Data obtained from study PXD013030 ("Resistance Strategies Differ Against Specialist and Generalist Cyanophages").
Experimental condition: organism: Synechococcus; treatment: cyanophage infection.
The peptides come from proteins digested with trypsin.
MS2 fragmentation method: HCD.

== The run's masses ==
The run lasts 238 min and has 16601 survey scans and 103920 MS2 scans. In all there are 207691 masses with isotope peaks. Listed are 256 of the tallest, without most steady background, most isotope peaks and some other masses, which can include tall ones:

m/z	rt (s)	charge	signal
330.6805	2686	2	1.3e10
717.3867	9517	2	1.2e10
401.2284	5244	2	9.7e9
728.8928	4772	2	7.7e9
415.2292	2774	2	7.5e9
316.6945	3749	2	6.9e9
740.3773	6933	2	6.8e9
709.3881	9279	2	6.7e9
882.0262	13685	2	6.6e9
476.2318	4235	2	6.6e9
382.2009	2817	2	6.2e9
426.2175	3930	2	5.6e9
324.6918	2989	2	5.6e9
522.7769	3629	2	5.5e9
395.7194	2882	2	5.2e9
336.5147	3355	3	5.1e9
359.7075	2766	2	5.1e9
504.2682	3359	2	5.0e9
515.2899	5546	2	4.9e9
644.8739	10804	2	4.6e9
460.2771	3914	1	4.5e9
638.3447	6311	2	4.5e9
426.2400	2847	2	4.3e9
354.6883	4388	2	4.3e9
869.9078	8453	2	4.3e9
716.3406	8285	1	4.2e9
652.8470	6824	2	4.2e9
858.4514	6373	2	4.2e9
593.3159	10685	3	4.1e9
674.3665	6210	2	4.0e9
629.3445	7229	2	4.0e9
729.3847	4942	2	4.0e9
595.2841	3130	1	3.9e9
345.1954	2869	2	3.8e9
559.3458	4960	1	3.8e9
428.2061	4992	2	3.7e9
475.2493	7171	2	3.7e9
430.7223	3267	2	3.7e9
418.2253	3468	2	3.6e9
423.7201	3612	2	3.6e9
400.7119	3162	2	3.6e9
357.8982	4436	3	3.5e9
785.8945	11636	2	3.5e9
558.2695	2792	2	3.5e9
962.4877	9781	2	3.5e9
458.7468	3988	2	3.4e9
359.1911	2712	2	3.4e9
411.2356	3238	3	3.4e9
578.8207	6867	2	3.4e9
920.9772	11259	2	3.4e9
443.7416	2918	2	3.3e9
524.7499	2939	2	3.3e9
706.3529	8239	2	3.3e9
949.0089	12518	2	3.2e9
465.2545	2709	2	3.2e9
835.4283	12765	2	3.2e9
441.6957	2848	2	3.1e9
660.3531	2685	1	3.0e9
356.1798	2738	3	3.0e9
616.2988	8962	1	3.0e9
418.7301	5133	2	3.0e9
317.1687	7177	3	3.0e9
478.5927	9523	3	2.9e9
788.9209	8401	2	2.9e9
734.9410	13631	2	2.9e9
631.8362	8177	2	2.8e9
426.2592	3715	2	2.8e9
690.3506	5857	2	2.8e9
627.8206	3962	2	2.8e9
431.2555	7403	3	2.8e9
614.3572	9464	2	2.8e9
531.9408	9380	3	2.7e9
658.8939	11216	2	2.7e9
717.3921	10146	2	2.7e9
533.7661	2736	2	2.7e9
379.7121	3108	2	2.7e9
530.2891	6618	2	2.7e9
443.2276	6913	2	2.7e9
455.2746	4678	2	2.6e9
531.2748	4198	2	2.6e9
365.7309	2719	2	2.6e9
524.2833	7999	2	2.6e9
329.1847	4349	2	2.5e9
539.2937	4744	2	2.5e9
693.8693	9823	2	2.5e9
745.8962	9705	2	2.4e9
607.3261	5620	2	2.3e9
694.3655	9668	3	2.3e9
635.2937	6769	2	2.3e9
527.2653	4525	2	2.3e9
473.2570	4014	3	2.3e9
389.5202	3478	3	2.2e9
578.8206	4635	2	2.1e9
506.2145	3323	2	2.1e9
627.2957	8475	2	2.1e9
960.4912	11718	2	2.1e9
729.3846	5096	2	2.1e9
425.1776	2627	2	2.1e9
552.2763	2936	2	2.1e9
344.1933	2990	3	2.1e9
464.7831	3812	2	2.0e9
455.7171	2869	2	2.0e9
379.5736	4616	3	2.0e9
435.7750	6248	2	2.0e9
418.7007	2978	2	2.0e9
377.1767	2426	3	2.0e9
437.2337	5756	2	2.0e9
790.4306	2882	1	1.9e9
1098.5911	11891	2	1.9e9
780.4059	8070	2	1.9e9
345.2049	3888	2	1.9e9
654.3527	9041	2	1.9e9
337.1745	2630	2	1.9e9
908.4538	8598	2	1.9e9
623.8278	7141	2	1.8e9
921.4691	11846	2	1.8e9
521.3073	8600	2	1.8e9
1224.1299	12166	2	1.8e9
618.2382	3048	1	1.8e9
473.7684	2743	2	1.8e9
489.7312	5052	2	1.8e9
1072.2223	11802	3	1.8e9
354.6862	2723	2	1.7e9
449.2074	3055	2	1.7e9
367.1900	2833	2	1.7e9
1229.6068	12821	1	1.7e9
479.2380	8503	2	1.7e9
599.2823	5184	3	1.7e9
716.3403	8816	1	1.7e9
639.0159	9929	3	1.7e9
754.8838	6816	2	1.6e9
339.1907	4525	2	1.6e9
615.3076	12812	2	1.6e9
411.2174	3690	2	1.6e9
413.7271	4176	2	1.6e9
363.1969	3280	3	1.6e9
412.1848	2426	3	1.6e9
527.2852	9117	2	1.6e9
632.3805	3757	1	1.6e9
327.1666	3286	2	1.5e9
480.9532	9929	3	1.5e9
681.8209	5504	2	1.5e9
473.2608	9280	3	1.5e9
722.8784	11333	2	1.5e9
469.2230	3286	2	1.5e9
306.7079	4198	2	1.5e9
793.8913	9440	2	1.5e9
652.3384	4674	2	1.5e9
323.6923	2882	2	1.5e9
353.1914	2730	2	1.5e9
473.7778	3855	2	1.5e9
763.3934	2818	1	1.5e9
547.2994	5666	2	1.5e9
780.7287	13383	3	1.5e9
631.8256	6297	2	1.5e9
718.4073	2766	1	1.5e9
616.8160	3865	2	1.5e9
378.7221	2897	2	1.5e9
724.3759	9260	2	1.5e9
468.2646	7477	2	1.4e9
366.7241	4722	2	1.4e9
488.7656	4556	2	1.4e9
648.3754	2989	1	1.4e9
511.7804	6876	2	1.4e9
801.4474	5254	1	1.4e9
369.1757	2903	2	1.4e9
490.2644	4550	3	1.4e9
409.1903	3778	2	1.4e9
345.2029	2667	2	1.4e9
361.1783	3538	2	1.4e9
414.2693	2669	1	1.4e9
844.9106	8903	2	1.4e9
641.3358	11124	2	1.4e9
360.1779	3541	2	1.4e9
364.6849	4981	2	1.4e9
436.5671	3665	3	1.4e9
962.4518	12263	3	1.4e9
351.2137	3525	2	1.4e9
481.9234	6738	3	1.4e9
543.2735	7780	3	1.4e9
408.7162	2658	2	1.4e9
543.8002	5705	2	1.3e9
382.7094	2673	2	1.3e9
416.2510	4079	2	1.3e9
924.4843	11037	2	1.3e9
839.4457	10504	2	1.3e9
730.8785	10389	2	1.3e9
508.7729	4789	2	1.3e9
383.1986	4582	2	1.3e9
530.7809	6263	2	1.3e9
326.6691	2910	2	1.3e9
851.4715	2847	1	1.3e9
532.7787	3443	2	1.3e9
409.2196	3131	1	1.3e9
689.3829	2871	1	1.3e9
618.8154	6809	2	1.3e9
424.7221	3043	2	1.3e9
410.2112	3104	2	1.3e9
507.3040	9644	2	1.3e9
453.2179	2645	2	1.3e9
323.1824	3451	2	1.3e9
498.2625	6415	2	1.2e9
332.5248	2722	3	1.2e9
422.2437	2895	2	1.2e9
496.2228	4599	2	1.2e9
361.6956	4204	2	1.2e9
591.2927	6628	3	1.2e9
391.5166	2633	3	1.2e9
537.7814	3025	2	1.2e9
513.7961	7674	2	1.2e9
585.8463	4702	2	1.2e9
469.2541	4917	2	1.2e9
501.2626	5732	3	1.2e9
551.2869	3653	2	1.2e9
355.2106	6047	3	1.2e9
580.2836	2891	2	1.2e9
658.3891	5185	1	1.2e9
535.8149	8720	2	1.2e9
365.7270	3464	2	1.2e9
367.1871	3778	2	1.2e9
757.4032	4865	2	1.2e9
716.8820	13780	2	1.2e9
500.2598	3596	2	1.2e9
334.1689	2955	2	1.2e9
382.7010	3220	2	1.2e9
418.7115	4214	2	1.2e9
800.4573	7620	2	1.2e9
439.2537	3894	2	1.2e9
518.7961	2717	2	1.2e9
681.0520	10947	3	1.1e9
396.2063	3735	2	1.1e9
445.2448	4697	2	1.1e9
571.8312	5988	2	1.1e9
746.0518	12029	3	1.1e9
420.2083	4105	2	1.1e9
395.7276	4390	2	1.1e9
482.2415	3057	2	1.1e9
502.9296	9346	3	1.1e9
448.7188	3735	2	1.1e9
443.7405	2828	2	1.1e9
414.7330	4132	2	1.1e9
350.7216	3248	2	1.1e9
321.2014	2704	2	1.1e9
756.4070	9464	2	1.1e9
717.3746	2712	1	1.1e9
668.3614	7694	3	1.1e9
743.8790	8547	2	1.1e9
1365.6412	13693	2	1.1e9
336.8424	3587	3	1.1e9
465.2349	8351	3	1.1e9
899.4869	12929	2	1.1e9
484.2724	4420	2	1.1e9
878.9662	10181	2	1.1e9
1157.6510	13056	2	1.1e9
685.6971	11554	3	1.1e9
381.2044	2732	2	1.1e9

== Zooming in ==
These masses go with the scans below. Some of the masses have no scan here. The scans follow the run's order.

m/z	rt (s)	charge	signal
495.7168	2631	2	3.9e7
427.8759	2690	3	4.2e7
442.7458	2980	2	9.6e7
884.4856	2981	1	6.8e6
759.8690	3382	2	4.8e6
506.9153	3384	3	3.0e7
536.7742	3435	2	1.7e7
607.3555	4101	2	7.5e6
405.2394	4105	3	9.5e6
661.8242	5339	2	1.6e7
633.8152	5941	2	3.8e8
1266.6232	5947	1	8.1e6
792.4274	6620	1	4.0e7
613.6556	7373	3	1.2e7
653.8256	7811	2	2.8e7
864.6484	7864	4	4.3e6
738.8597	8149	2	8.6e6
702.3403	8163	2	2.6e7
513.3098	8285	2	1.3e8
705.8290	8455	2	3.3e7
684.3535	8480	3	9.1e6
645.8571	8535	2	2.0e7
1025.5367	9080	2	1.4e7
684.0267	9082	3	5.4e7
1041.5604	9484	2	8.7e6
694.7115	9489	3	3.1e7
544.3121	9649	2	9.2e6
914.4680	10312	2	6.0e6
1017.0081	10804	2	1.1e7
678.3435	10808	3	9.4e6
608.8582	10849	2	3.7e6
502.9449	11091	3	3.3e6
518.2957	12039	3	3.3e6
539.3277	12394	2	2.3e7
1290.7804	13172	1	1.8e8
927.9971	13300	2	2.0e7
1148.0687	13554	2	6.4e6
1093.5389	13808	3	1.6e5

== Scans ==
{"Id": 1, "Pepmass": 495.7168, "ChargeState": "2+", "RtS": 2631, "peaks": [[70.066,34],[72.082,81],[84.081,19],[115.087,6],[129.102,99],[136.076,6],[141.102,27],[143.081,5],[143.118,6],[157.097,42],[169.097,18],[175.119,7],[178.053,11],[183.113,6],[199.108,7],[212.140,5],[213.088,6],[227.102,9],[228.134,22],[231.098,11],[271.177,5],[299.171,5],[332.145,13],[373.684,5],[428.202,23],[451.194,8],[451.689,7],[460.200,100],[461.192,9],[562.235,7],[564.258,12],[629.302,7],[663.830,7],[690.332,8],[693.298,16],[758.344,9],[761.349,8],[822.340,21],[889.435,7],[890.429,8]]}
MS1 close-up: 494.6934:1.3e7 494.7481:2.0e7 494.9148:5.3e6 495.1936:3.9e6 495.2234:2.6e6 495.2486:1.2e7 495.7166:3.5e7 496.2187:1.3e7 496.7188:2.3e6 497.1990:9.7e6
Sequences that fit:
1. APEENM(ox)QR	90%
Ions assigned:
P immonium 70.066
a2 141.102
b2 169.097
y1 175.119
y7-CH4SO^2+ 428.202
y7-H2O^2+ 451.194
y7-NH3^2+ 451.689
y7^2+ 460.200
y4 564.258
y5-CH4SO 629.302
y5 693.298
y6-CH4SO 758.344
y6 822.340

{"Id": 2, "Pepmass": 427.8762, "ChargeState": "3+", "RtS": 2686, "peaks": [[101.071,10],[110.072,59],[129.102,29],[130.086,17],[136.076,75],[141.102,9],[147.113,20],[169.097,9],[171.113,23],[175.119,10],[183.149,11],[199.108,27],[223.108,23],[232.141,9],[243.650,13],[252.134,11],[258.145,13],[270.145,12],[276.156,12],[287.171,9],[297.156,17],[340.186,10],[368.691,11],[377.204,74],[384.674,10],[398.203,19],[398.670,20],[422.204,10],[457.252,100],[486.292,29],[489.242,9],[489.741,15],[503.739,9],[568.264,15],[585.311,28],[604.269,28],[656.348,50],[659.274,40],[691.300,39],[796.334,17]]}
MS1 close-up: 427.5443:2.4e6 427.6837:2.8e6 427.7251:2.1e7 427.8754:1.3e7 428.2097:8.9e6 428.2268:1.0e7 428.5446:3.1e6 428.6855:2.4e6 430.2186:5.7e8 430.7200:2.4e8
Sequences that fit:
1. (cam)-DRDSQHPIEK	15%
2. D(cam)RDSQHPIEK	10%
3. DRD(cam)SQHPIEK	5%
4. something else	70%
Positional isomers that this scan does not fully resolve.
Ions assigned, taking the likeliest candidate:
Q immonium 101.071
H immonium 110.072
y1-H2O 129.102
y1-NH3 130.086
y1 147.113
y4^2+ 243.650
y2-H2O 258.145
y2 276.156
PIE internal 340.186
b6^2+ 398.670
parent-NH3^3+ 422.204
y4 486.292
b8^2+ 503.739
b9^2+ 568.264
b5 659.274
b6 796.334

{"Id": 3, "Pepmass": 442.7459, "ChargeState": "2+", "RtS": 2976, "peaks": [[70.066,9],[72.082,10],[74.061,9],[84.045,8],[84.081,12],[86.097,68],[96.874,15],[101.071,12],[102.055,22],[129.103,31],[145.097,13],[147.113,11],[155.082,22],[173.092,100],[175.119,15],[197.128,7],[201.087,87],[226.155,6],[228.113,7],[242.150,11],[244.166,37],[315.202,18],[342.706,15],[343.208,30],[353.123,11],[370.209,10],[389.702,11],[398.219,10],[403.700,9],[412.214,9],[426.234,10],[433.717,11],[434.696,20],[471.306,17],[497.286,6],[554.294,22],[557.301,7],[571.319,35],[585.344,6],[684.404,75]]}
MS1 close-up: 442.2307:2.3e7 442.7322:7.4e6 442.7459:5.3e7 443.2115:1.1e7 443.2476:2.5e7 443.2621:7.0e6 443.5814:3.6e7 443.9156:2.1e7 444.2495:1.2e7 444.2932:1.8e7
Sequences that fit:
1. AEIQQAPK	99%
Ions assigned:
P immonium 70.066
E-H2O immonium 84.045
K-NH3 immonium 84.081
L/I immonium 86.097
Q immonium 101.071
E immonium 102.055
y1-H2O 129.103
y1 147.113
a2 173.092
b2 201.087
y2-H2O 226.155
IQ internal 242.150
y2 244.166
y3 315.202
y6^2+ 342.706
IQQ internal 370.209
y7-H2O^2+ 398.219
y4-NH3 426.234
y5-NH3 554.294
y5 571.319
y6 684.404

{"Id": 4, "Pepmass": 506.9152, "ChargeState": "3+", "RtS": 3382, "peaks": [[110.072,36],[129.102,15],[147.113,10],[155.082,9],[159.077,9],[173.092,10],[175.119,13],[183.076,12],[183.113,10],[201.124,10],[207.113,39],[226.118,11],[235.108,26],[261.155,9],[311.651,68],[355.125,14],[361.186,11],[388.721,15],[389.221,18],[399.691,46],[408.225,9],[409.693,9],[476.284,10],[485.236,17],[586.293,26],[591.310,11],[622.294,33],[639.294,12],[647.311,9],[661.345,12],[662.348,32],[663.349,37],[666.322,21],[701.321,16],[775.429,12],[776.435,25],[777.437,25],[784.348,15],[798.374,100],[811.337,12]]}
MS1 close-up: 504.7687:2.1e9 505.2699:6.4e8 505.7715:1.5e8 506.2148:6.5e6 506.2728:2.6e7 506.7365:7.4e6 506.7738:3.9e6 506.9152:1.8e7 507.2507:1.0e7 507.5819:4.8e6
Sequences that fit:
1. PQSTAHVPDGEQPR	99%
Ions assigned:
H immonium 110.072
TA-H2O internal 155.082
TA internal 173.092
y1 175.119
b2 226.118
b6^2+ 311.651
b7^2+ 361.186
y7^2+ 399.691
b5 485.236
y5 586.293
b6 622.294
y12^2+ 647.311
y6 701.321
y7 798.374

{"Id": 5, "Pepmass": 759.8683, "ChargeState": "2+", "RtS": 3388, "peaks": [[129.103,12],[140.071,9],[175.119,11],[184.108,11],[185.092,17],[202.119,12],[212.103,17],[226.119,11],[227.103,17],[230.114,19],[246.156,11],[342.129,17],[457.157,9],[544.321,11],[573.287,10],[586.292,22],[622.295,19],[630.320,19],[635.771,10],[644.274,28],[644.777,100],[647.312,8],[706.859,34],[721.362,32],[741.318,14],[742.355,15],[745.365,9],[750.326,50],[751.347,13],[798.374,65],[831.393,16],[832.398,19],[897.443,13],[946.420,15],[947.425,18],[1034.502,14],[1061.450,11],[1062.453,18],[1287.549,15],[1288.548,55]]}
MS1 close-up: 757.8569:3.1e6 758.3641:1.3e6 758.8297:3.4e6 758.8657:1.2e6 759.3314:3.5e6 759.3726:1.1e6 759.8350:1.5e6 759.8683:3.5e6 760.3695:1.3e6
The same neutral mass as scan 4, in a different charge state and at about the same time. Recurring here: that scan's b2, b6, y1, y5, y7 and y12^2+.
Sequences that fit:
1. PQSTAHVPDGEQPR	90%
Ions assigned:
y1 175.119
b2 226.119
y5 586.292
b6 622.295
y12^2+ 647.312
b7 721.362
y7 798.374
y8 897.443
y9 1034.502

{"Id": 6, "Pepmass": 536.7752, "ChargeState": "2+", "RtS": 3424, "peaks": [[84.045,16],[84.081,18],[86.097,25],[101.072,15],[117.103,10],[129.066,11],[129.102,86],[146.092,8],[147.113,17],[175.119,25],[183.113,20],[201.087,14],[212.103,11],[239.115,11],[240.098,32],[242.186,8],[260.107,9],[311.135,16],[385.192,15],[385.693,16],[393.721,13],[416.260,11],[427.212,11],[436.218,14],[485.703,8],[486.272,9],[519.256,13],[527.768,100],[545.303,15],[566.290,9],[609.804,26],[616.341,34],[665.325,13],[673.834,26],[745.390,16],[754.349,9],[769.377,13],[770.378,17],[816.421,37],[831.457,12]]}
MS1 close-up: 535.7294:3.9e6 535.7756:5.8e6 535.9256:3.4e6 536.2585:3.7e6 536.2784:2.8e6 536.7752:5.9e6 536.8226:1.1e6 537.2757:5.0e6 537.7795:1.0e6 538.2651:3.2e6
Sequences that fit:
1. QQAEAELQR	99%
Ions assigned:
E-H2O immonium 84.045
L/I immonium 86.097
a1 101.072
y1 175.119
AE internal 201.087
b2-H2O 239.115
b2-NH3 240.098
b3-NH3 311.135
y3 416.260
parent-H2O^2+ 527.768
y4 545.303
y5 616.341
y6 745.390
y7 816.421

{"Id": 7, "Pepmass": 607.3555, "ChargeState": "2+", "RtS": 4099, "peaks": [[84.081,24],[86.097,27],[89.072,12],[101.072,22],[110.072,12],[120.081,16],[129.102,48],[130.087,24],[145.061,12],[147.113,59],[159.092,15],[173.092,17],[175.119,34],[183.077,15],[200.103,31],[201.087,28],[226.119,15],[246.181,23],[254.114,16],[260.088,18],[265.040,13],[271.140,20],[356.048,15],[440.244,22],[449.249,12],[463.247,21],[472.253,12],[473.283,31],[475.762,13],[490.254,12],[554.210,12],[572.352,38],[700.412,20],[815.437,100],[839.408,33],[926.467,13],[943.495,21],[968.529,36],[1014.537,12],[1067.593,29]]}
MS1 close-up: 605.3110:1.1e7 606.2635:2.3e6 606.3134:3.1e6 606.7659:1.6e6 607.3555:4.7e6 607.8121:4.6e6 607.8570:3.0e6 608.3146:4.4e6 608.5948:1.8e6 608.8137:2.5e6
Sequences that fit:
1. GRGQQLVASAVK	90%
Ions assigned:
K-NH3 immonium 84.081
L/I immonium 86.097
Q immonium 101.072
y1-H2O 129.102
y1-NH3 130.087
y1 147.113
y2 246.181
b9-H2O^2+ 440.244
b9^2+ 449.249
b10-H2O^2+ 475.762
b10 968.529
b11 1067.593

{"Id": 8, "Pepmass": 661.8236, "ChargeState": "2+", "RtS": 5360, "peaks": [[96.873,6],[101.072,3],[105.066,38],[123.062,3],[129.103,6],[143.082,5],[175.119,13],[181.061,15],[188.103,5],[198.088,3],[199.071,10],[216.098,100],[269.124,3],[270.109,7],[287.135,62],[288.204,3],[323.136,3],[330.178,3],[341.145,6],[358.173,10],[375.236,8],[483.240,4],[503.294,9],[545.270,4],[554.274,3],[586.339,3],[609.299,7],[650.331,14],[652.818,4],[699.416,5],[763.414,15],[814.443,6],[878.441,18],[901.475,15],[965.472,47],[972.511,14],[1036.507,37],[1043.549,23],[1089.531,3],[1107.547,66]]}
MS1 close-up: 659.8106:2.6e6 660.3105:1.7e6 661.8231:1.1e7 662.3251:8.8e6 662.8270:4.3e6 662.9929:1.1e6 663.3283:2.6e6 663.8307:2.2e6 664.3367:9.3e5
Sequences that fit:
1. SQAASDLM(ox)QSIR	99%
Ions assigned:
Q immonium 101.072
AA internal 143.082
y1 175.119
a2 188.103
b2-H2O 198.088
b2-NH3 199.071
b2 216.098
b3-H2O 269.124
b3-NH3 270.109
b3 287.135
y2 288.204
a4 330.178
b4-NH3 341.145
b4 358.173
y3 375.236
y8^2+ 483.240
y4 503.294
y10-H2O^2+ 545.270
y10^2+ 554.274
y11-H2O^2+ 609.299
y5 650.331
parent-H2O^2+ 652.818
y6-CH4SO 699.416
y6 763.414
y7-CH4SO 814.443
y7 878.441
y8-CH4SO 901.475
y8 965.472
y9-CH4SO 972.511
y9 1036.507
y10-CH4SO 1043.549
y10-H2O 1089.531
y10 1107.547

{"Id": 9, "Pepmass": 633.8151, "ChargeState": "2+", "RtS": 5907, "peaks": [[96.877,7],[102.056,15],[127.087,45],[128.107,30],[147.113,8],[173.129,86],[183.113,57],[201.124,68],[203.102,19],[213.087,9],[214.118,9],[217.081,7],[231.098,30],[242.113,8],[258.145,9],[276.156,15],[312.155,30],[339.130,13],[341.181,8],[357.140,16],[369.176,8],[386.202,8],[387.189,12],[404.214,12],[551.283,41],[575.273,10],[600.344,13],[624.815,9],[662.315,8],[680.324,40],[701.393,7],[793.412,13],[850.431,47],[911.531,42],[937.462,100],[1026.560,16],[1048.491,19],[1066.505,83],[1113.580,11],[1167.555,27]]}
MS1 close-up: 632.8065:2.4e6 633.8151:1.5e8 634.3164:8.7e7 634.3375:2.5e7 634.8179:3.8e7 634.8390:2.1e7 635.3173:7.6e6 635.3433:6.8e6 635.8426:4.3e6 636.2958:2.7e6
Sequences that fit:
1. VTESGLEFQEK	99%
Ions assigned:
E immonium 102.056
y1 147.113
a2 173.129
b2-H2O 183.113
b2 201.124
TE-CO internal 203.102
TE-H2O internal 213.087
ES internal 217.081
TE internal 231.098
y2-H2O 258.145
y2 276.156
b3-H2O 312.155
y3-H2O 386.202
y3-NH3 387.189
y3 404.214
y4 551.283
y10-H2O^2+ 575.273
parent-H2O^2+ 624.815
y5-H2O 662.315
y5 680.324
y6 793.412
y7 850.431
y8 937.462
y9-H2O 1048.491
y9 1066.505
y10 1167.555

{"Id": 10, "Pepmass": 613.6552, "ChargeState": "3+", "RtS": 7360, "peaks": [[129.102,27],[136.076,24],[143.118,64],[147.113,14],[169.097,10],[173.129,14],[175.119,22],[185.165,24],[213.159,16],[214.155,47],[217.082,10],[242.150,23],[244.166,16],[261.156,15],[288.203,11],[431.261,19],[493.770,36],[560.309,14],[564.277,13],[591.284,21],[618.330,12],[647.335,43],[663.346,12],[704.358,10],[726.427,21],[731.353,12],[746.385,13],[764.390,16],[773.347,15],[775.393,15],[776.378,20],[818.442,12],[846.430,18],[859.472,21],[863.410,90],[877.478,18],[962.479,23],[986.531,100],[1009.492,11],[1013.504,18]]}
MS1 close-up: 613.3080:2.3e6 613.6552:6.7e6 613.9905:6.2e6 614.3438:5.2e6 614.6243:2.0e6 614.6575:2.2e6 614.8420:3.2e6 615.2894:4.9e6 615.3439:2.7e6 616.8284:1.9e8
Sequences that fit: unknown

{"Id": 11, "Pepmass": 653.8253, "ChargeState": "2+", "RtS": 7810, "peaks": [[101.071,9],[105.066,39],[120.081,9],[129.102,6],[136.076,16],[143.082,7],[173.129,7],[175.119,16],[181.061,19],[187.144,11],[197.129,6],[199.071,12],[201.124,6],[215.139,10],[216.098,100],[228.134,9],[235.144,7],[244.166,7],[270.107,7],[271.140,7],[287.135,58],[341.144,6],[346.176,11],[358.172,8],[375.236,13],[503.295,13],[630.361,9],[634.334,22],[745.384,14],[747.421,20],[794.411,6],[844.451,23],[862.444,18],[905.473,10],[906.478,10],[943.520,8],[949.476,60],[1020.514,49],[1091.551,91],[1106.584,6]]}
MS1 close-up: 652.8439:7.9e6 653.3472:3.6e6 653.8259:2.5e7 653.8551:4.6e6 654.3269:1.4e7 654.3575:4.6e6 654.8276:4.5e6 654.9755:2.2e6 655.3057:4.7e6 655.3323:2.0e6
Against scan 8, the neutral mass is about 16.00 Da lighter. Shared peaks include that scan's b2, b3, b4, y1, y3 and y4. Shifted by that mass: that scan's y5 to 634.334, y6 to 747.421, y7 to 862.444, y8 to 949.476, y9 to 1020.514.
Sequences that fit:
1. SQAASDLMQSIR	99%
Ions assigned:
Q immonium 101.071
AA internal 143.082
y1 175.119
b2-NH3 199.071
b2 216.098
b3-NH3 270.107
QAA internal 271.140
b3 287.135
b4-NH3 341.144
b4 358.172
y3 375.236
y4 503.295
y5 634.334
y6 747.421
y7 862.444
y8 949.476
y9 1020.514
y10 1091.551
Likely interfering peptide: VTYVVDGEGVIR (2+, m/z 653.85): b2 201.124, y6 630.361, y7 745.384, y8 844.451, y9 943.520, y10 1106.584

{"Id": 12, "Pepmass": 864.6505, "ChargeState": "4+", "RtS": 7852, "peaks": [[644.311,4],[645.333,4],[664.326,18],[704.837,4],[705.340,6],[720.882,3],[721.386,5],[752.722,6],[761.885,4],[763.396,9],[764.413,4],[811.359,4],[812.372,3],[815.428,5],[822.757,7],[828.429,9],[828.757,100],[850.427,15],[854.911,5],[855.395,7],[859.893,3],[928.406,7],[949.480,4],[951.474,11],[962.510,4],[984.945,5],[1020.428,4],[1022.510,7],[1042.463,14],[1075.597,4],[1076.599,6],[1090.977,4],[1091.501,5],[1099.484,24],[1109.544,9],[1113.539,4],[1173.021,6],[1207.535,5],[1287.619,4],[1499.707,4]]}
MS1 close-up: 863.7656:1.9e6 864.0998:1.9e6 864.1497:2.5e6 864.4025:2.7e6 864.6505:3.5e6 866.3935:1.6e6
Sequences that fit:
1. DTGNSVQLEDRHTDATDIDNFSATSVTNNSTK with an M+2 precursor	90%
Ions assigned:
y6 664.326
y7 763.396
b22^3+ 811.359
y8 850.427
parent-NH3^4+ 859.893
b17^2+ 928.406
y9 951.474
b18^2+ 984.945
y10 1022.510
b19^2+ 1042.463
b20-NH3^2+ 1090.977
b20^2+ 1099.484
y11 1109.544
b21^2+ 1173.021
b22-H2O^2+ 1207.535

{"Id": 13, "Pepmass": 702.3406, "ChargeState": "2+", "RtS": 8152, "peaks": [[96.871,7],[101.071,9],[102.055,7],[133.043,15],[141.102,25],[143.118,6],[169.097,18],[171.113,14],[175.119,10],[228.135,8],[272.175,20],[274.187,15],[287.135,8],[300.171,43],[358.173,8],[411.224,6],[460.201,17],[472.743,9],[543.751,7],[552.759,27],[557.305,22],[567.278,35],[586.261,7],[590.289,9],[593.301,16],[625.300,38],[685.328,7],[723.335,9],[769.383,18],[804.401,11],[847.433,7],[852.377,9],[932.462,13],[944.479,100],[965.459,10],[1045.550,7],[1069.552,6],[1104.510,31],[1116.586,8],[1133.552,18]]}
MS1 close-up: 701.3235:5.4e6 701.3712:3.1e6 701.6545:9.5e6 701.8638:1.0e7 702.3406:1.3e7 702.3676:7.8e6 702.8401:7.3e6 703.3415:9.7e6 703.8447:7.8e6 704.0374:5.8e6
Sequences that fit:
1. IWC(cam)PGSLAEAGSR	90%
Ions assigned:
E immonium 102.055
C(cam) immonium 133.043
y1 175.119
a2 272.175
y6-NH3^2+ 287.135
b2 300.171
b3 460.201
y10^2+ 472.743
y11-H2O^2+ 543.751
y11^2+ 552.759
y6 590.289
y9 847.433
y10 944.479
y11 1104.510
Likely interfering peptide: GLVPAIEAADAM(ox)TK (2+, m/z 701.87): b2 171.113, y7 723.335, y8 852.377, y9 965.459, y11 1133.552

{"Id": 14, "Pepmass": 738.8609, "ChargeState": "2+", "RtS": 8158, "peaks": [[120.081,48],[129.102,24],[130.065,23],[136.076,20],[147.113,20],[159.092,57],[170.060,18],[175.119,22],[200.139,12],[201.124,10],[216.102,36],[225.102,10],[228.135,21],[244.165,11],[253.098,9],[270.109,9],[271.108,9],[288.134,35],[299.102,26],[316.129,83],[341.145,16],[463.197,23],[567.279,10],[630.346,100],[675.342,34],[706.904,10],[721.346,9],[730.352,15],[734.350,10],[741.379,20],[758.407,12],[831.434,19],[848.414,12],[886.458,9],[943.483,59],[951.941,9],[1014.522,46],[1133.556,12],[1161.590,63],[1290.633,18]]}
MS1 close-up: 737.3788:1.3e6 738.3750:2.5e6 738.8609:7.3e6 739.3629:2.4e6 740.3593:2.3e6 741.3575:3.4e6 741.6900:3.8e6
Sequences that fit:
1. WEFAGQQPGSLEK	99%
Ions assigned:
F immonium 120.081
y1-H2O 129.102
y1 147.113
W immonium 159.092
SL internal 201.124
a2 288.134
b2 316.129
b3 463.197
y6 630.346
parent-NH3^2+ 730.352
y7-NH3 741.379
y7 758.407
y8 886.458
y9 943.483
y10 1014.522
y11 1161.590
y12 1290.633

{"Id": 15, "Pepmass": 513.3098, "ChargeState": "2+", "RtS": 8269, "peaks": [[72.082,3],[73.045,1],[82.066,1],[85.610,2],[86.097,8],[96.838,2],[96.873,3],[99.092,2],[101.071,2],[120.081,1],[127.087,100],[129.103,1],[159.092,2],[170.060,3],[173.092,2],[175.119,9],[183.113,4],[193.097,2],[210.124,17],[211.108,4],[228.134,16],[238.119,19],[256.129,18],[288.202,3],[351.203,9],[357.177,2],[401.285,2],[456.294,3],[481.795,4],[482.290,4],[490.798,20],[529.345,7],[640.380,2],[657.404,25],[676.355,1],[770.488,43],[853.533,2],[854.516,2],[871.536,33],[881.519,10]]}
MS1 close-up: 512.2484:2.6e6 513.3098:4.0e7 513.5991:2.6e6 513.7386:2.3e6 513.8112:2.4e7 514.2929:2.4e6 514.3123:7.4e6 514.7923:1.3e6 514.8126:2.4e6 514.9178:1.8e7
Sequences that fit:
1. (cam)-PTIQQLIR	75%
2. something else	25%
Ions assigned:
L/I immonium 86.097
Q immonium 101.071
a1 127.087
y1 175.119
a2 228.134
b2-H2O 238.119
b2 256.129
y2 288.202
b3-H2O 351.203
y3 401.285
y4 529.345
y5-NH3 640.380
y5 657.404
y6 770.488
y7-H2O 853.533
y7-NH3 854.516
y7 871.536

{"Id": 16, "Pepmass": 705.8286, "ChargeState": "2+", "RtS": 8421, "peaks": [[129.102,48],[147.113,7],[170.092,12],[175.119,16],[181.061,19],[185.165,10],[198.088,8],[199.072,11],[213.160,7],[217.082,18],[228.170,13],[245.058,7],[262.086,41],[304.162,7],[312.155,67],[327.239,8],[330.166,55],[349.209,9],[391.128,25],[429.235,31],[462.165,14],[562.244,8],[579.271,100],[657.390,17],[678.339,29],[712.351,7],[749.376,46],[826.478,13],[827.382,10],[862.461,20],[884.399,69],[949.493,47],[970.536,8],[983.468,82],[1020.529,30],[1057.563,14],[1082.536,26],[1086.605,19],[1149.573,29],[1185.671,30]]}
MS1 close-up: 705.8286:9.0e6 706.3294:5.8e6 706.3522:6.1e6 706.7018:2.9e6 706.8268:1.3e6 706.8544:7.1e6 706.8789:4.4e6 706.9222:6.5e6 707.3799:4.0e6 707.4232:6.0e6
Sequences that fit:
1. NM(ox)EASLAVPC(cam)FR	99%
Ions assigned:
y1 175.119
b2-CH4SO 198.088
b2-NH3 245.058
b2 262.086
b3 391.128
b4 462.165
y4-NH3 562.244
y4 579.271
y5 678.339
y6 749.376
y7 862.461
y8 949.493
y9 1020.529
y10 1149.573
Likely interfering peptide: DTLVVGDDTFTTK (2+, m/z 706.35): y1 147.113, b2 217.082, b3 330.166, y3 349.209, b4 429.235, y6 712.351, y7 827.382, y8 884.399, y9 983.468, y10 1082.536

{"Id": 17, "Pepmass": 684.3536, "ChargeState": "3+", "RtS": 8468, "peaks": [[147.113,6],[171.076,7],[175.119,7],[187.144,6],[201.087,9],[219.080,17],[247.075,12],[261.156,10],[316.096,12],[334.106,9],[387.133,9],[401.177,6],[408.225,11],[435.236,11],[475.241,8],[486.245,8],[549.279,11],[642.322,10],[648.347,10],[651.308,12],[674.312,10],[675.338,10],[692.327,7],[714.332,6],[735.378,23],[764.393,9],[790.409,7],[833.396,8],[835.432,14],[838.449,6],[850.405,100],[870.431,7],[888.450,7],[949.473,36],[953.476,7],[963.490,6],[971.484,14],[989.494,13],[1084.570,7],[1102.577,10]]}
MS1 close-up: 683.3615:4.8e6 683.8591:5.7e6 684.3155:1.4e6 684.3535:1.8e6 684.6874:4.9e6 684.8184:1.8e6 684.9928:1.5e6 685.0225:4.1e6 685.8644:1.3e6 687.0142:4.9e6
Sequences that fit:
1. EAAEKYPVTLVN(deam)SVNPYR	99%
Ions assigned:
y1 175.119
b2 201.087
y3 435.236
y8^2+ 475.241
b9-H2O^2+ 486.245
y4 549.279
y5 648.347
b6-H2O 674.312
b6 692.327
y6 735.378
y7 850.405
b8-H2O 870.431
b8 888.450
y8 949.473
b9-H2O 971.484
b9 989.494
b10-H2O 1084.570
b10 1102.577

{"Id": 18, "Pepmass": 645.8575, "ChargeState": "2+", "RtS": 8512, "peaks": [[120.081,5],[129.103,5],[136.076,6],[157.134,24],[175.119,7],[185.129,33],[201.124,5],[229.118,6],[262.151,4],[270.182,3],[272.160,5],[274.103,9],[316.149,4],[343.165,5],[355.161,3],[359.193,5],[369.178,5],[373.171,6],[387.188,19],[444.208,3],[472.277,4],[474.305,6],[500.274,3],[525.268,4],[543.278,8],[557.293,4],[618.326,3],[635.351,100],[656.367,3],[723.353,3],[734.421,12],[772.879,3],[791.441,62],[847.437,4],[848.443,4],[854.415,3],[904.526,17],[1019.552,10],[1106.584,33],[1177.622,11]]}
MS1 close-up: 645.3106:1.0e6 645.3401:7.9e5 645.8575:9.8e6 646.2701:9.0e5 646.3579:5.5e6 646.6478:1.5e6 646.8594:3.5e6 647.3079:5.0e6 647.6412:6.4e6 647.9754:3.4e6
Sequences that fit:
1. IASDLGVPLYSR	99%
Ions assigned:
Y immonium 136.076
a2 157.134
y1 175.119
b2 185.129
DL-CO internal 201.124
DL internal 229.118
y2 262.151
LGV internal 270.182
b3 272.160
ASD internal 274.103
SDL internal 316.149
a4 359.193
b4-H2O 369.178
SDLG internal 373.171
b4 387.188
a5 472.277
b5 500.274
b6 557.293
y5-NH3 618.326
y5 635.351
b7 656.367
y6 734.421
y7 791.441
y8 904.526
y9 1019.552
y10 1106.584
y11 1177.622

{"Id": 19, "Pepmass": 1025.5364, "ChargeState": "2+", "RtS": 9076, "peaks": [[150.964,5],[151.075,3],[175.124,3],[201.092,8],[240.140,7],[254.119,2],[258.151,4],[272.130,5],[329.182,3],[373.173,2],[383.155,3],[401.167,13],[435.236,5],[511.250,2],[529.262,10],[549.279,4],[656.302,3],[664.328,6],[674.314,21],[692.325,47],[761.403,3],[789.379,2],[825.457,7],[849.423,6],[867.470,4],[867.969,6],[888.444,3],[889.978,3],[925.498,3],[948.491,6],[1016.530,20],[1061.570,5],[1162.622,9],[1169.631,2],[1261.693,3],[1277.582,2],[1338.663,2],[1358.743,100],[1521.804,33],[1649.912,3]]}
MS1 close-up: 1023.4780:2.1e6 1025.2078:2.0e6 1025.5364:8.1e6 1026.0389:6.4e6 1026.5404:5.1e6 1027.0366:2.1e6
Against scan 17, the neutral mass is about 0.98 Da lighter. The peaks in common include that scan's b6, b8, y3 and y4. Moved by the same mass: that scan's y7 to 849.423, y8 to 948.491.
Sequences that fit:
1. EAAEKYPVTLVNSVNPYR	99%
Ions assigned:
AEK internal 329.182
a4 373.173
b4-H2O 383.155
b4 401.167
y3 435.236
b5-H2O 511.250
b5 529.262
y4 549.279
a6 664.328
b6-H2O 674.314
b6 692.325
y13^2+ 761.403
b7 789.379
y14^2+ 825.457
y7 849.423
b8 888.444
y15^2+ 889.978
y16^2+ 925.498
y8 948.491
parent-H2O^2+ 1016.530
y9 1061.570
y10 1162.622
y11 1261.693
y12 1358.743
y13 1521.804
y14 1649.912

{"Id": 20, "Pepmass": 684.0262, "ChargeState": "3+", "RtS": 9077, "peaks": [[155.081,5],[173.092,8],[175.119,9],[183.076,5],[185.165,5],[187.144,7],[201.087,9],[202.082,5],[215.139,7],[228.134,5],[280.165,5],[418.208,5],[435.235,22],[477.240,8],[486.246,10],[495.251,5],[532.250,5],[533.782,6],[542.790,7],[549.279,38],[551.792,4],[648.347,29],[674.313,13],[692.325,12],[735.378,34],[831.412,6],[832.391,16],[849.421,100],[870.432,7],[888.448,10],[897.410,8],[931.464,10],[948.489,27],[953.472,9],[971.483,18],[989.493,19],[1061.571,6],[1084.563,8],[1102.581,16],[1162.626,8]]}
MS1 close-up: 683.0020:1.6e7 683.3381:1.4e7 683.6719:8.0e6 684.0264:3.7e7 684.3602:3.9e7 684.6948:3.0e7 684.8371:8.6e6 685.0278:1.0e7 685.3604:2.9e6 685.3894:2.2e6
The same neutral mass as scan 19, in a different charge state and at about the same time. Recurring here: scan 19's b6, b8, y3, y4, y7, y8, y9 and y10.
Sequences that fit:
1. EAAEKYPVTLVNSVNPYR	99%
Ions assigned:
a2 173.092
y1 175.119
b2-H2O 183.076
TL-CO internal 187.144
b2 201.087
NS internal 202.082
TL internal 215.139
y3-NH3 418.208
y3 435.235
b9-H2O^2+ 486.246
b9^2+ 495.251
y4-NH3 532.250
b10-H2O^2+ 542.790
y4 549.279
b10^2+ 551.792
y5 648.347
b6-H2O 674.313
b6 692.325
y6 735.378
y7-H2O 831.412
y7-NH3 832.391
y7 849.421
b8-H2O 870.432
b8 888.448
y8-NH3 931.464
y8 948.489
b9-H2O 971.483
b9 989.493
y9 1061.571
b10-H2O 1084.563
b10 1102.581
y10 1162.626

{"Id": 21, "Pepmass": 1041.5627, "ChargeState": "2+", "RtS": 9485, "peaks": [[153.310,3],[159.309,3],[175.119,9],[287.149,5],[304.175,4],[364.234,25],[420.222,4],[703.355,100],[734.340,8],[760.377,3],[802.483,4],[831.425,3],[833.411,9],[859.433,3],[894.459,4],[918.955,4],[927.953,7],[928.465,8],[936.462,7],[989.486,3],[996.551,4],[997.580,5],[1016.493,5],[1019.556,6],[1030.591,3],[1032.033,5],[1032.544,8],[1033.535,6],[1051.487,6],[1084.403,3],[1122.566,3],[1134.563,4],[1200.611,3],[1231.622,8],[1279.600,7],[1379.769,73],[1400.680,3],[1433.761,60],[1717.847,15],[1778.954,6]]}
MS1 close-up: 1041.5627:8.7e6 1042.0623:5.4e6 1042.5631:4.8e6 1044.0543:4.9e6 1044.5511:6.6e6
Sequences that fit:
1. FRPASPILAITPDPTVAC(cam)R	90%
Ions assigned:
y1 175.119
b2-NH3 287.149
b2 304.175
y6 703.355
y9 1016.493
parent-H2O^2+ 1032.544
y11 1200.611
b13 1379.769
y17 1778.954

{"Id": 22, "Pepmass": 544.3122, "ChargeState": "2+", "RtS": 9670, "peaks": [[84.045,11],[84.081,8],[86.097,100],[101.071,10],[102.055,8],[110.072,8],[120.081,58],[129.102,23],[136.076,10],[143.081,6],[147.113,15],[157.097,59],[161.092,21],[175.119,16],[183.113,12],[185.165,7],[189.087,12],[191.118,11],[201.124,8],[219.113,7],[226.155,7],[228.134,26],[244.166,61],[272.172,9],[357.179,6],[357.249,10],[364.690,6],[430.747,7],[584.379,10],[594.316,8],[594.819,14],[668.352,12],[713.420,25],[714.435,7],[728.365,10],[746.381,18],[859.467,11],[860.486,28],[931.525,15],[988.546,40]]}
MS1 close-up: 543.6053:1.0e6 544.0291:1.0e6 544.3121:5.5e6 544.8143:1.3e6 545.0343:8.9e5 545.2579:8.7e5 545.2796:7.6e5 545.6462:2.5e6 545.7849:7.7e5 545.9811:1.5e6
Sequences that fit:
1. VGAFENLLPK	99%
Ions assigned:
E-H2O immonium 84.045
K-NH3 immonium 84.081
L/I immonium 86.097
E immonium 102.055
F immonium 120.081
a2 129.102
y1 147.113
b2 157.097
AF-CO internal 191.118
AF internal 219.113
y2-H2O 226.155
b3 228.134
y2 244.166
ENL internal 357.179
y3 357.249
y7^2+ 430.747
y5 584.379
y6 713.420
y7 860.486
y8 931.525
y9 988.546

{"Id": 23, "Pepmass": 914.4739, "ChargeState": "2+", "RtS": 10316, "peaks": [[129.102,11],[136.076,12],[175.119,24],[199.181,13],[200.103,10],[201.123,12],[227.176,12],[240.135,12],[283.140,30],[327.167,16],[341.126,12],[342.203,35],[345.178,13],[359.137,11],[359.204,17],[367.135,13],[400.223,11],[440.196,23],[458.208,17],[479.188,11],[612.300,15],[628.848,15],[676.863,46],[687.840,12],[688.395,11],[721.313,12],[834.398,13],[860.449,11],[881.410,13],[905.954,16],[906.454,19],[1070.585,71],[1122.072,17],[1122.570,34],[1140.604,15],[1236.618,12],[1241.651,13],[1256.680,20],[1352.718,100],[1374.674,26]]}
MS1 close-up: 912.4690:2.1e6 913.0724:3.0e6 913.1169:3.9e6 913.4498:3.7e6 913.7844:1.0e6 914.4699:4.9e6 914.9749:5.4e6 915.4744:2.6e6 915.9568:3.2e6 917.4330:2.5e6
Sequences that fit:
1. GTVSMPGQPLGDALLSER	90%
Ions assigned:
y1 175.119
LL-CO internal 199.181
TV internal 201.123
LL internal 227.176
b3-H2O 240.135
PGQ internal 283.140
b4-H2O 327.167
b4 345.178
b5-H2O 458.208
y13^2+ 676.863
y6 688.395
y8 860.449
parent-NH3^2+ 905.954
parent-NH3^2+ 13C 906.454
y10 1070.585
y13 1352.718

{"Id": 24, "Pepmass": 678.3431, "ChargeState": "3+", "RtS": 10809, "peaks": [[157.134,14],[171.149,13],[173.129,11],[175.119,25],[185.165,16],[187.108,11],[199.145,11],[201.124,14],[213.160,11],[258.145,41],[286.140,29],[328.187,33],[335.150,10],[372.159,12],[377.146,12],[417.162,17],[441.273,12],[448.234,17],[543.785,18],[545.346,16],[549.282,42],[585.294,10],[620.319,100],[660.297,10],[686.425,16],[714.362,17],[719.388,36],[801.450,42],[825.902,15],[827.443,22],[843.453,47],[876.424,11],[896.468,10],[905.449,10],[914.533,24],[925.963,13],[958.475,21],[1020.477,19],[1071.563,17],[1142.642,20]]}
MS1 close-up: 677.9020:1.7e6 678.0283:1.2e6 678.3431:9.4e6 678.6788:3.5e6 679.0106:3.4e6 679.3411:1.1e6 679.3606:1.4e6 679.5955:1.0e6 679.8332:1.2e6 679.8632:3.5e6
Sequences that fit:
1. VVMGQQAISVDDAVATLC(cam)R	99%
Ions assigned:
a2 171.149
IS-CO internal 173.129
y1 175.119
SV internal 187.108
b2 199.145
IS internal 201.124
DAV internal 286.140
y2 335.150
SVDD internal 417.162
y3 448.234
y4 549.282
y5 620.319
b7 714.362
y6 719.388
b8 827.443
b9-H2O 896.468
y8 905.449
y18-H2O^2+ 958.475
y9 1020.477
Likely interfering peptide: VLDLIDTPVTIR (2+, m/z 677.90): b2 213.160, b3 328.187, b4 441.273, y6 686.425, y7 801.450, y8 914.533, y10 1142.642

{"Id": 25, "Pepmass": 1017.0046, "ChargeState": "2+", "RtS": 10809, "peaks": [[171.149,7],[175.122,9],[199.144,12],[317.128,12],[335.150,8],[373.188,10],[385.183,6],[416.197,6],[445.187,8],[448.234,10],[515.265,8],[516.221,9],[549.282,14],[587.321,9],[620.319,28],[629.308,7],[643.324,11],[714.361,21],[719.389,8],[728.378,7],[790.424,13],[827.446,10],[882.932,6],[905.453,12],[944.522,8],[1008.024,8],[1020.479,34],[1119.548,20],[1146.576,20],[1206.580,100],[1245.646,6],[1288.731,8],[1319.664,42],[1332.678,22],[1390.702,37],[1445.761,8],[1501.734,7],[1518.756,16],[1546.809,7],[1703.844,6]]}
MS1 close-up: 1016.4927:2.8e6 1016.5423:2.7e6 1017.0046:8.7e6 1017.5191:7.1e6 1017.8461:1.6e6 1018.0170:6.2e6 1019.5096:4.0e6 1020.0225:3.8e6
The same neutral mass as scan 24, at another charge and at about the same time. Recurring here: that scan's y1, y2, y3, y4, y5, y6, y8 and y9.
Sequences that fit:
1. VVMGQQAISVDDAVATLC(cam)R	90%
Ions assigned:
a2 171.149
y1 175.122
b2 199.144
MGQ internal 317.128
y2 335.150
GQQA internal 385.183
VMGQ internal 416.197
MGQQ internal 445.187
y3 448.234
b5 515.265
y4 549.282
y5 620.319
b6 643.324
b7 714.361
y6 719.389
y7 790.424
b8 827.446
y8 905.453
y9 1020.479
y10 1119.548
y11 1206.580
y12 1319.664
y13 1390.702
y14-NH3 1501.734
y14 1518.756
y16 1703.844

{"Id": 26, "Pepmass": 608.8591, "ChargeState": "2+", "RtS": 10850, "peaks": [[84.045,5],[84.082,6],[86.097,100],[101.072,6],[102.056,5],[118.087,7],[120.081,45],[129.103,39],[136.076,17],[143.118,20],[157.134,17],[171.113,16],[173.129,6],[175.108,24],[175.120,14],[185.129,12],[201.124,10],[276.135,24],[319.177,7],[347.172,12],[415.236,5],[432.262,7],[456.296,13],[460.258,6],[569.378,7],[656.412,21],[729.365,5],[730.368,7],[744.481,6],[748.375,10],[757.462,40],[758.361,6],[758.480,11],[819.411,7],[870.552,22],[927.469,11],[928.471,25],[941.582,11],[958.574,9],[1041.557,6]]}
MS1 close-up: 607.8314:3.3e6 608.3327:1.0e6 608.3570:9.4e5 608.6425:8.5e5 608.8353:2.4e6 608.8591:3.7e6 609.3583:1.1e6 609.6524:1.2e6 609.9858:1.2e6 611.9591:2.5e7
Sequences that fit:
1. AGFALTSLPLAR	98%
Ions assigned:
L/I immonium 86.097
a2 101.072
F immonium 120.081
AL-CO internal 157.134
SL-CO internal 173.129
y1 175.120
AL internal 185.129
SL internal 201.124
b3 276.135
a4 319.177
b4 347.172
a5 432.262
y4 456.296
b5 460.258
y5 569.378
y6 656.412
y7 757.462
y8 870.552
y9 941.582

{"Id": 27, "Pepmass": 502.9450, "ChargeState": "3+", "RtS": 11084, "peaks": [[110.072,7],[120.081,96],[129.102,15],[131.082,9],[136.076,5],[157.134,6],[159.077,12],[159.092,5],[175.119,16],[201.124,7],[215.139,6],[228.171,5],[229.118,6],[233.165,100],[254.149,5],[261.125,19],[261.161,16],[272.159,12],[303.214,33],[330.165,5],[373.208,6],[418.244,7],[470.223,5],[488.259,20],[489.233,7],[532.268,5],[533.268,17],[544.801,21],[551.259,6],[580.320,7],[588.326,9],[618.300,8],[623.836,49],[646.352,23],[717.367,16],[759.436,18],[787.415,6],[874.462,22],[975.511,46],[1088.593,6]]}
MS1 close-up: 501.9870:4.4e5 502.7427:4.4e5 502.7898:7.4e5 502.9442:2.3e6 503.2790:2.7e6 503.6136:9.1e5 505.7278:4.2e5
Sequences that fit:
1. FISAITDLLDDKR	99%
Ions assigned:
F immonium 120.081
SA-CO internal 131.082
SA internal 159.077
y1 175.119
IS internal 201.124
IT internal 215.139
DL internal 229.118
a2 233.165
ISA-H2O internal 254.149
b2 261.161
ISA internal 272.159
y2 303.214
ITD internal 330.165
SAIT internal 373.208
y3 418.244
y8^2+ 488.259
y4 533.268
y9^2+ 544.801
y10^2+ 580.320
y11^2+ 623.836
y5 646.352
y6 759.436
y7 874.462
y8 975.511
y9 1088.593

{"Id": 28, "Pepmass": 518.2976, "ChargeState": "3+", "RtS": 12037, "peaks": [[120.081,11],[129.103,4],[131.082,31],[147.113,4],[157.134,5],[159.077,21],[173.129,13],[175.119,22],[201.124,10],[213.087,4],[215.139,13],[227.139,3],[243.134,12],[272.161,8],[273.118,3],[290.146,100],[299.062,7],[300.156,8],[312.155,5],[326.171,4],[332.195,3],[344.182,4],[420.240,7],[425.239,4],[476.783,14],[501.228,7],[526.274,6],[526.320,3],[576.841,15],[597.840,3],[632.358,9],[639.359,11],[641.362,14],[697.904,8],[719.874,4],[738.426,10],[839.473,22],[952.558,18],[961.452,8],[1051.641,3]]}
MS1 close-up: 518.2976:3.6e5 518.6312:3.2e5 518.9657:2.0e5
Sequences that fit:
1. SALETVLTVLH(cam)AGGK	90%
Ions assigned:
y1-H2O 129.103
y3^2+ 131.082
y1 147.113
b2 159.077
TV-CO internal 173.129
TV internal 201.124
LT internal 215.139
LE internal 243.134
b3 272.161
LET-H2O internal 326.171
y4 332.195
LET internal 344.182
y8^2+ 420.240
y9^2+ 476.783
y5 526.274
y10^2+ 526.320
y11^2+ 576.841
y12-H2O^2+ 632.358
y6 639.359
y12^2+ 641.362
y13^2+ 697.904
y7 738.426
y8 839.473
y9 952.558

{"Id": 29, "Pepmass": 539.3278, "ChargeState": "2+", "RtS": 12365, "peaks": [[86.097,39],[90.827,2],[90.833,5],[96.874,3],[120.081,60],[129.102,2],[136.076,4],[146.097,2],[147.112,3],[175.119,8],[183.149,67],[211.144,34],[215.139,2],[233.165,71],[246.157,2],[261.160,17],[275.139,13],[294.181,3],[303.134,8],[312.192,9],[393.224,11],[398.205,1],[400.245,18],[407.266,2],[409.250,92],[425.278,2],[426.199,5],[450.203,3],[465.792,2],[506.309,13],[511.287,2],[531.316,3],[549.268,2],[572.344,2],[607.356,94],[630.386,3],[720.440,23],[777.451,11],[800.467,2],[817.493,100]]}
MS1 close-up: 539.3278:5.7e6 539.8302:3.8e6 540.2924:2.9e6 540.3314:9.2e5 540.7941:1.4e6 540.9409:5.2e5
Sequences that fit:
1. FLPITLFAR	99%
Ions assigned:
L/I immonium 86.097
F immonium 120.081
y1 175.119
LP-CO internal 183.149
LP internal 211.144
IT internal 215.139
a2 233.165
y2 246.157
b2 261.160
PIT-H2O internal 294.181
PIT internal 312.192
y3 393.224
y7-H2O^2+ 400.245
y7^2+ 409.250
LPIT internal 425.278
y8^2+ 465.792
y4 506.309
b5 572.344
y5 607.356
y6 720.440
y7-NH3 800.467
y7 817.493

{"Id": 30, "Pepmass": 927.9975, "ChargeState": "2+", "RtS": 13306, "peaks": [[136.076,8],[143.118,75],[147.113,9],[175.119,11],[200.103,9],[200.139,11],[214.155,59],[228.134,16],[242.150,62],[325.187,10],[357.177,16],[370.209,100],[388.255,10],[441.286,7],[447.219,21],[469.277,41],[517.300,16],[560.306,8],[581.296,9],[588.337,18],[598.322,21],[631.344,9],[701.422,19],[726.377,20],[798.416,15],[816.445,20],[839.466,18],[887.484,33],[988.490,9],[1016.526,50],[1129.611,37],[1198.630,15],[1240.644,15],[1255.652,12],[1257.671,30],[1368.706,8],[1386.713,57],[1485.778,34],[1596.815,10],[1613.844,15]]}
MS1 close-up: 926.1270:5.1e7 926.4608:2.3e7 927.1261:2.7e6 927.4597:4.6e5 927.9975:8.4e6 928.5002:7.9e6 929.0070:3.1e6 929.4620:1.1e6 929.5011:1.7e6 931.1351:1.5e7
Sequences that fit: no peptide assigned

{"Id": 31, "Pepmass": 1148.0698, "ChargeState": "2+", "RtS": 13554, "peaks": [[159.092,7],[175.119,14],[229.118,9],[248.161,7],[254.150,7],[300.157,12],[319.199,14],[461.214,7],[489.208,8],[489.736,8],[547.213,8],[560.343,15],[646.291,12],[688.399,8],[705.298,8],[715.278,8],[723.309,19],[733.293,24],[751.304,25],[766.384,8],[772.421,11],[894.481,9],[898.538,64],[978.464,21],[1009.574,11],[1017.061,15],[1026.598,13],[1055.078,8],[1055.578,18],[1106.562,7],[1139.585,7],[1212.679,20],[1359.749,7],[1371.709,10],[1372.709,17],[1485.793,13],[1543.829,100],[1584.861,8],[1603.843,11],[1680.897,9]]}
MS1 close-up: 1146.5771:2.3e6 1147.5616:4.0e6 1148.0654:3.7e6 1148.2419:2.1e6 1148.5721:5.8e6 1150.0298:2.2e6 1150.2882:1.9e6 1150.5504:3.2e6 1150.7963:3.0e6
Sequences that fit:
1. FDSGTGWPSFWQPLQGAIATK with an M+1 precursor	90%
Ions assigned:
W immonium 159.092
y2 248.161
y3 319.199
b6-H2O 547.213
y6 560.343
y7 688.399
a7 723.309
b7-H2O 733.293
b7 751.304
y14^2+ 772.421
y9 898.538
y10-NH3 1009.574
y10 1026.598
y11 1212.679
y12 1359.749
y14 1543.829

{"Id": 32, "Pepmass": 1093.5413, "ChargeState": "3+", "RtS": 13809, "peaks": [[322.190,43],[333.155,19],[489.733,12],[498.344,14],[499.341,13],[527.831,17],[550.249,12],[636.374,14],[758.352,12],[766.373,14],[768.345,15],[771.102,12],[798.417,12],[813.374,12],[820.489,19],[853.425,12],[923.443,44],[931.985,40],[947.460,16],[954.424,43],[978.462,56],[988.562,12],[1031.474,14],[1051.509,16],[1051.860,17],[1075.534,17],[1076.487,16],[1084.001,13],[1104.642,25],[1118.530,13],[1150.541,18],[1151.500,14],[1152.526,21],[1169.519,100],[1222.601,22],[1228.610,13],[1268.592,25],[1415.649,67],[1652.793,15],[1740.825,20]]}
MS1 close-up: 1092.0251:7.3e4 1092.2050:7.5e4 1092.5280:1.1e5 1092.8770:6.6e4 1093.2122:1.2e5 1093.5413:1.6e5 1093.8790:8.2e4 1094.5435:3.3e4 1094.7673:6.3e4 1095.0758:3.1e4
Sequences that fit:
1. GPAPLSLALANVSVEN(deam)DNVFVSQWTETDFR with an M+1 precursor	60%
2. GPAPLSLALANVSVENDN(deam)VFVSQWTETDFR with an M+1 precursor	25%
3. something else	15%
Ions assigned, taking the likeliest candidate:
y2 322.190
b7 636.374
y6 768.345
b9 820.489
y7 954.424
b11-NH3 988.562
b12 1104.642
y9-H2O 1151.500
y9 1169.519
y10 1268.592
y11 1415.649

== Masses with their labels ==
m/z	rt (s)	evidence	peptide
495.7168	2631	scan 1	APEENM(ox)QR
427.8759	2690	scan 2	(cam)-DRDSQHPIEK (only a guess)
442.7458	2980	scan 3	AEIQQAPK
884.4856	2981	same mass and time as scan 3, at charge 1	AEIQQAPK
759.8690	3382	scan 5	PQSTAHVPDGEQPR
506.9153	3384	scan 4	PQSTAHVPDGEQPR
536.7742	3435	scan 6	QQAEAELQR
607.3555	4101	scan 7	GRGQQLVASAVK
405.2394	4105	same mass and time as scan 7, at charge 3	GRGQQLVASAVK
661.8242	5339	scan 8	SQAASDLM(ox)QSIR
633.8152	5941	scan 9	VTESGLEFQEK
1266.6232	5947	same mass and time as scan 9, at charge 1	VTESGLEFQEK
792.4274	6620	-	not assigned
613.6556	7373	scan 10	not assigned
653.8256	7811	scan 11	SQAASDLMQSIR
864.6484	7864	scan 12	DTGNSVQLEDRHTDATDIDNFSATSVTNNSTK with an M+2 precursor
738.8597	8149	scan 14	WEFAGQQPGSLEK
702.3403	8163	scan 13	IWC(cam)PGSLAEAGSR
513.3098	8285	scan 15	(cam)-PTIQQLIR (uncertain)
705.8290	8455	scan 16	NM(ox)EASLAVPC(cam)FR
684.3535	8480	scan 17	EAAEKYPVTLVN(deam)SVNPYR
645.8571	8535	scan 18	IASDLGVPLYSR
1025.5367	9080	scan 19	EAAEKYPVTLVNSVNPYR
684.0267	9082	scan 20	EAAEKYPVTLVNSVNPYR
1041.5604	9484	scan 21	FRPASPILAITPDPTVAC(cam)R
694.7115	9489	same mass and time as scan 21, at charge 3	FRPASPILAITPDPTVAC(cam)R
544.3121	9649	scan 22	VGAFENLLPK
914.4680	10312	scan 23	GTVSMPGQPLGDALLSER
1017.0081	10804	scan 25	VVMGQQAISVDDAVATLC(cam)R
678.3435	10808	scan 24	VVMGQQAISVDDAVATLC(cam)R
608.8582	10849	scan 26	AGFALTSLPLAR
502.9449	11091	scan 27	FISAITDLLDDKR
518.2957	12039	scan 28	SALETVLTVLH(cam)AGGK
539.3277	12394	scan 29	FLPITLFAR
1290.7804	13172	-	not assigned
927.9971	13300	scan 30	not assigned
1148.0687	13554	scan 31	FDSGTGWPSFWQPLQGAIATK with an M+1 precursor
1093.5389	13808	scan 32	GPAPLSLALANVSVEN(deam)DNVFVSQWTETDFR with an M+1 precursor (uncertain)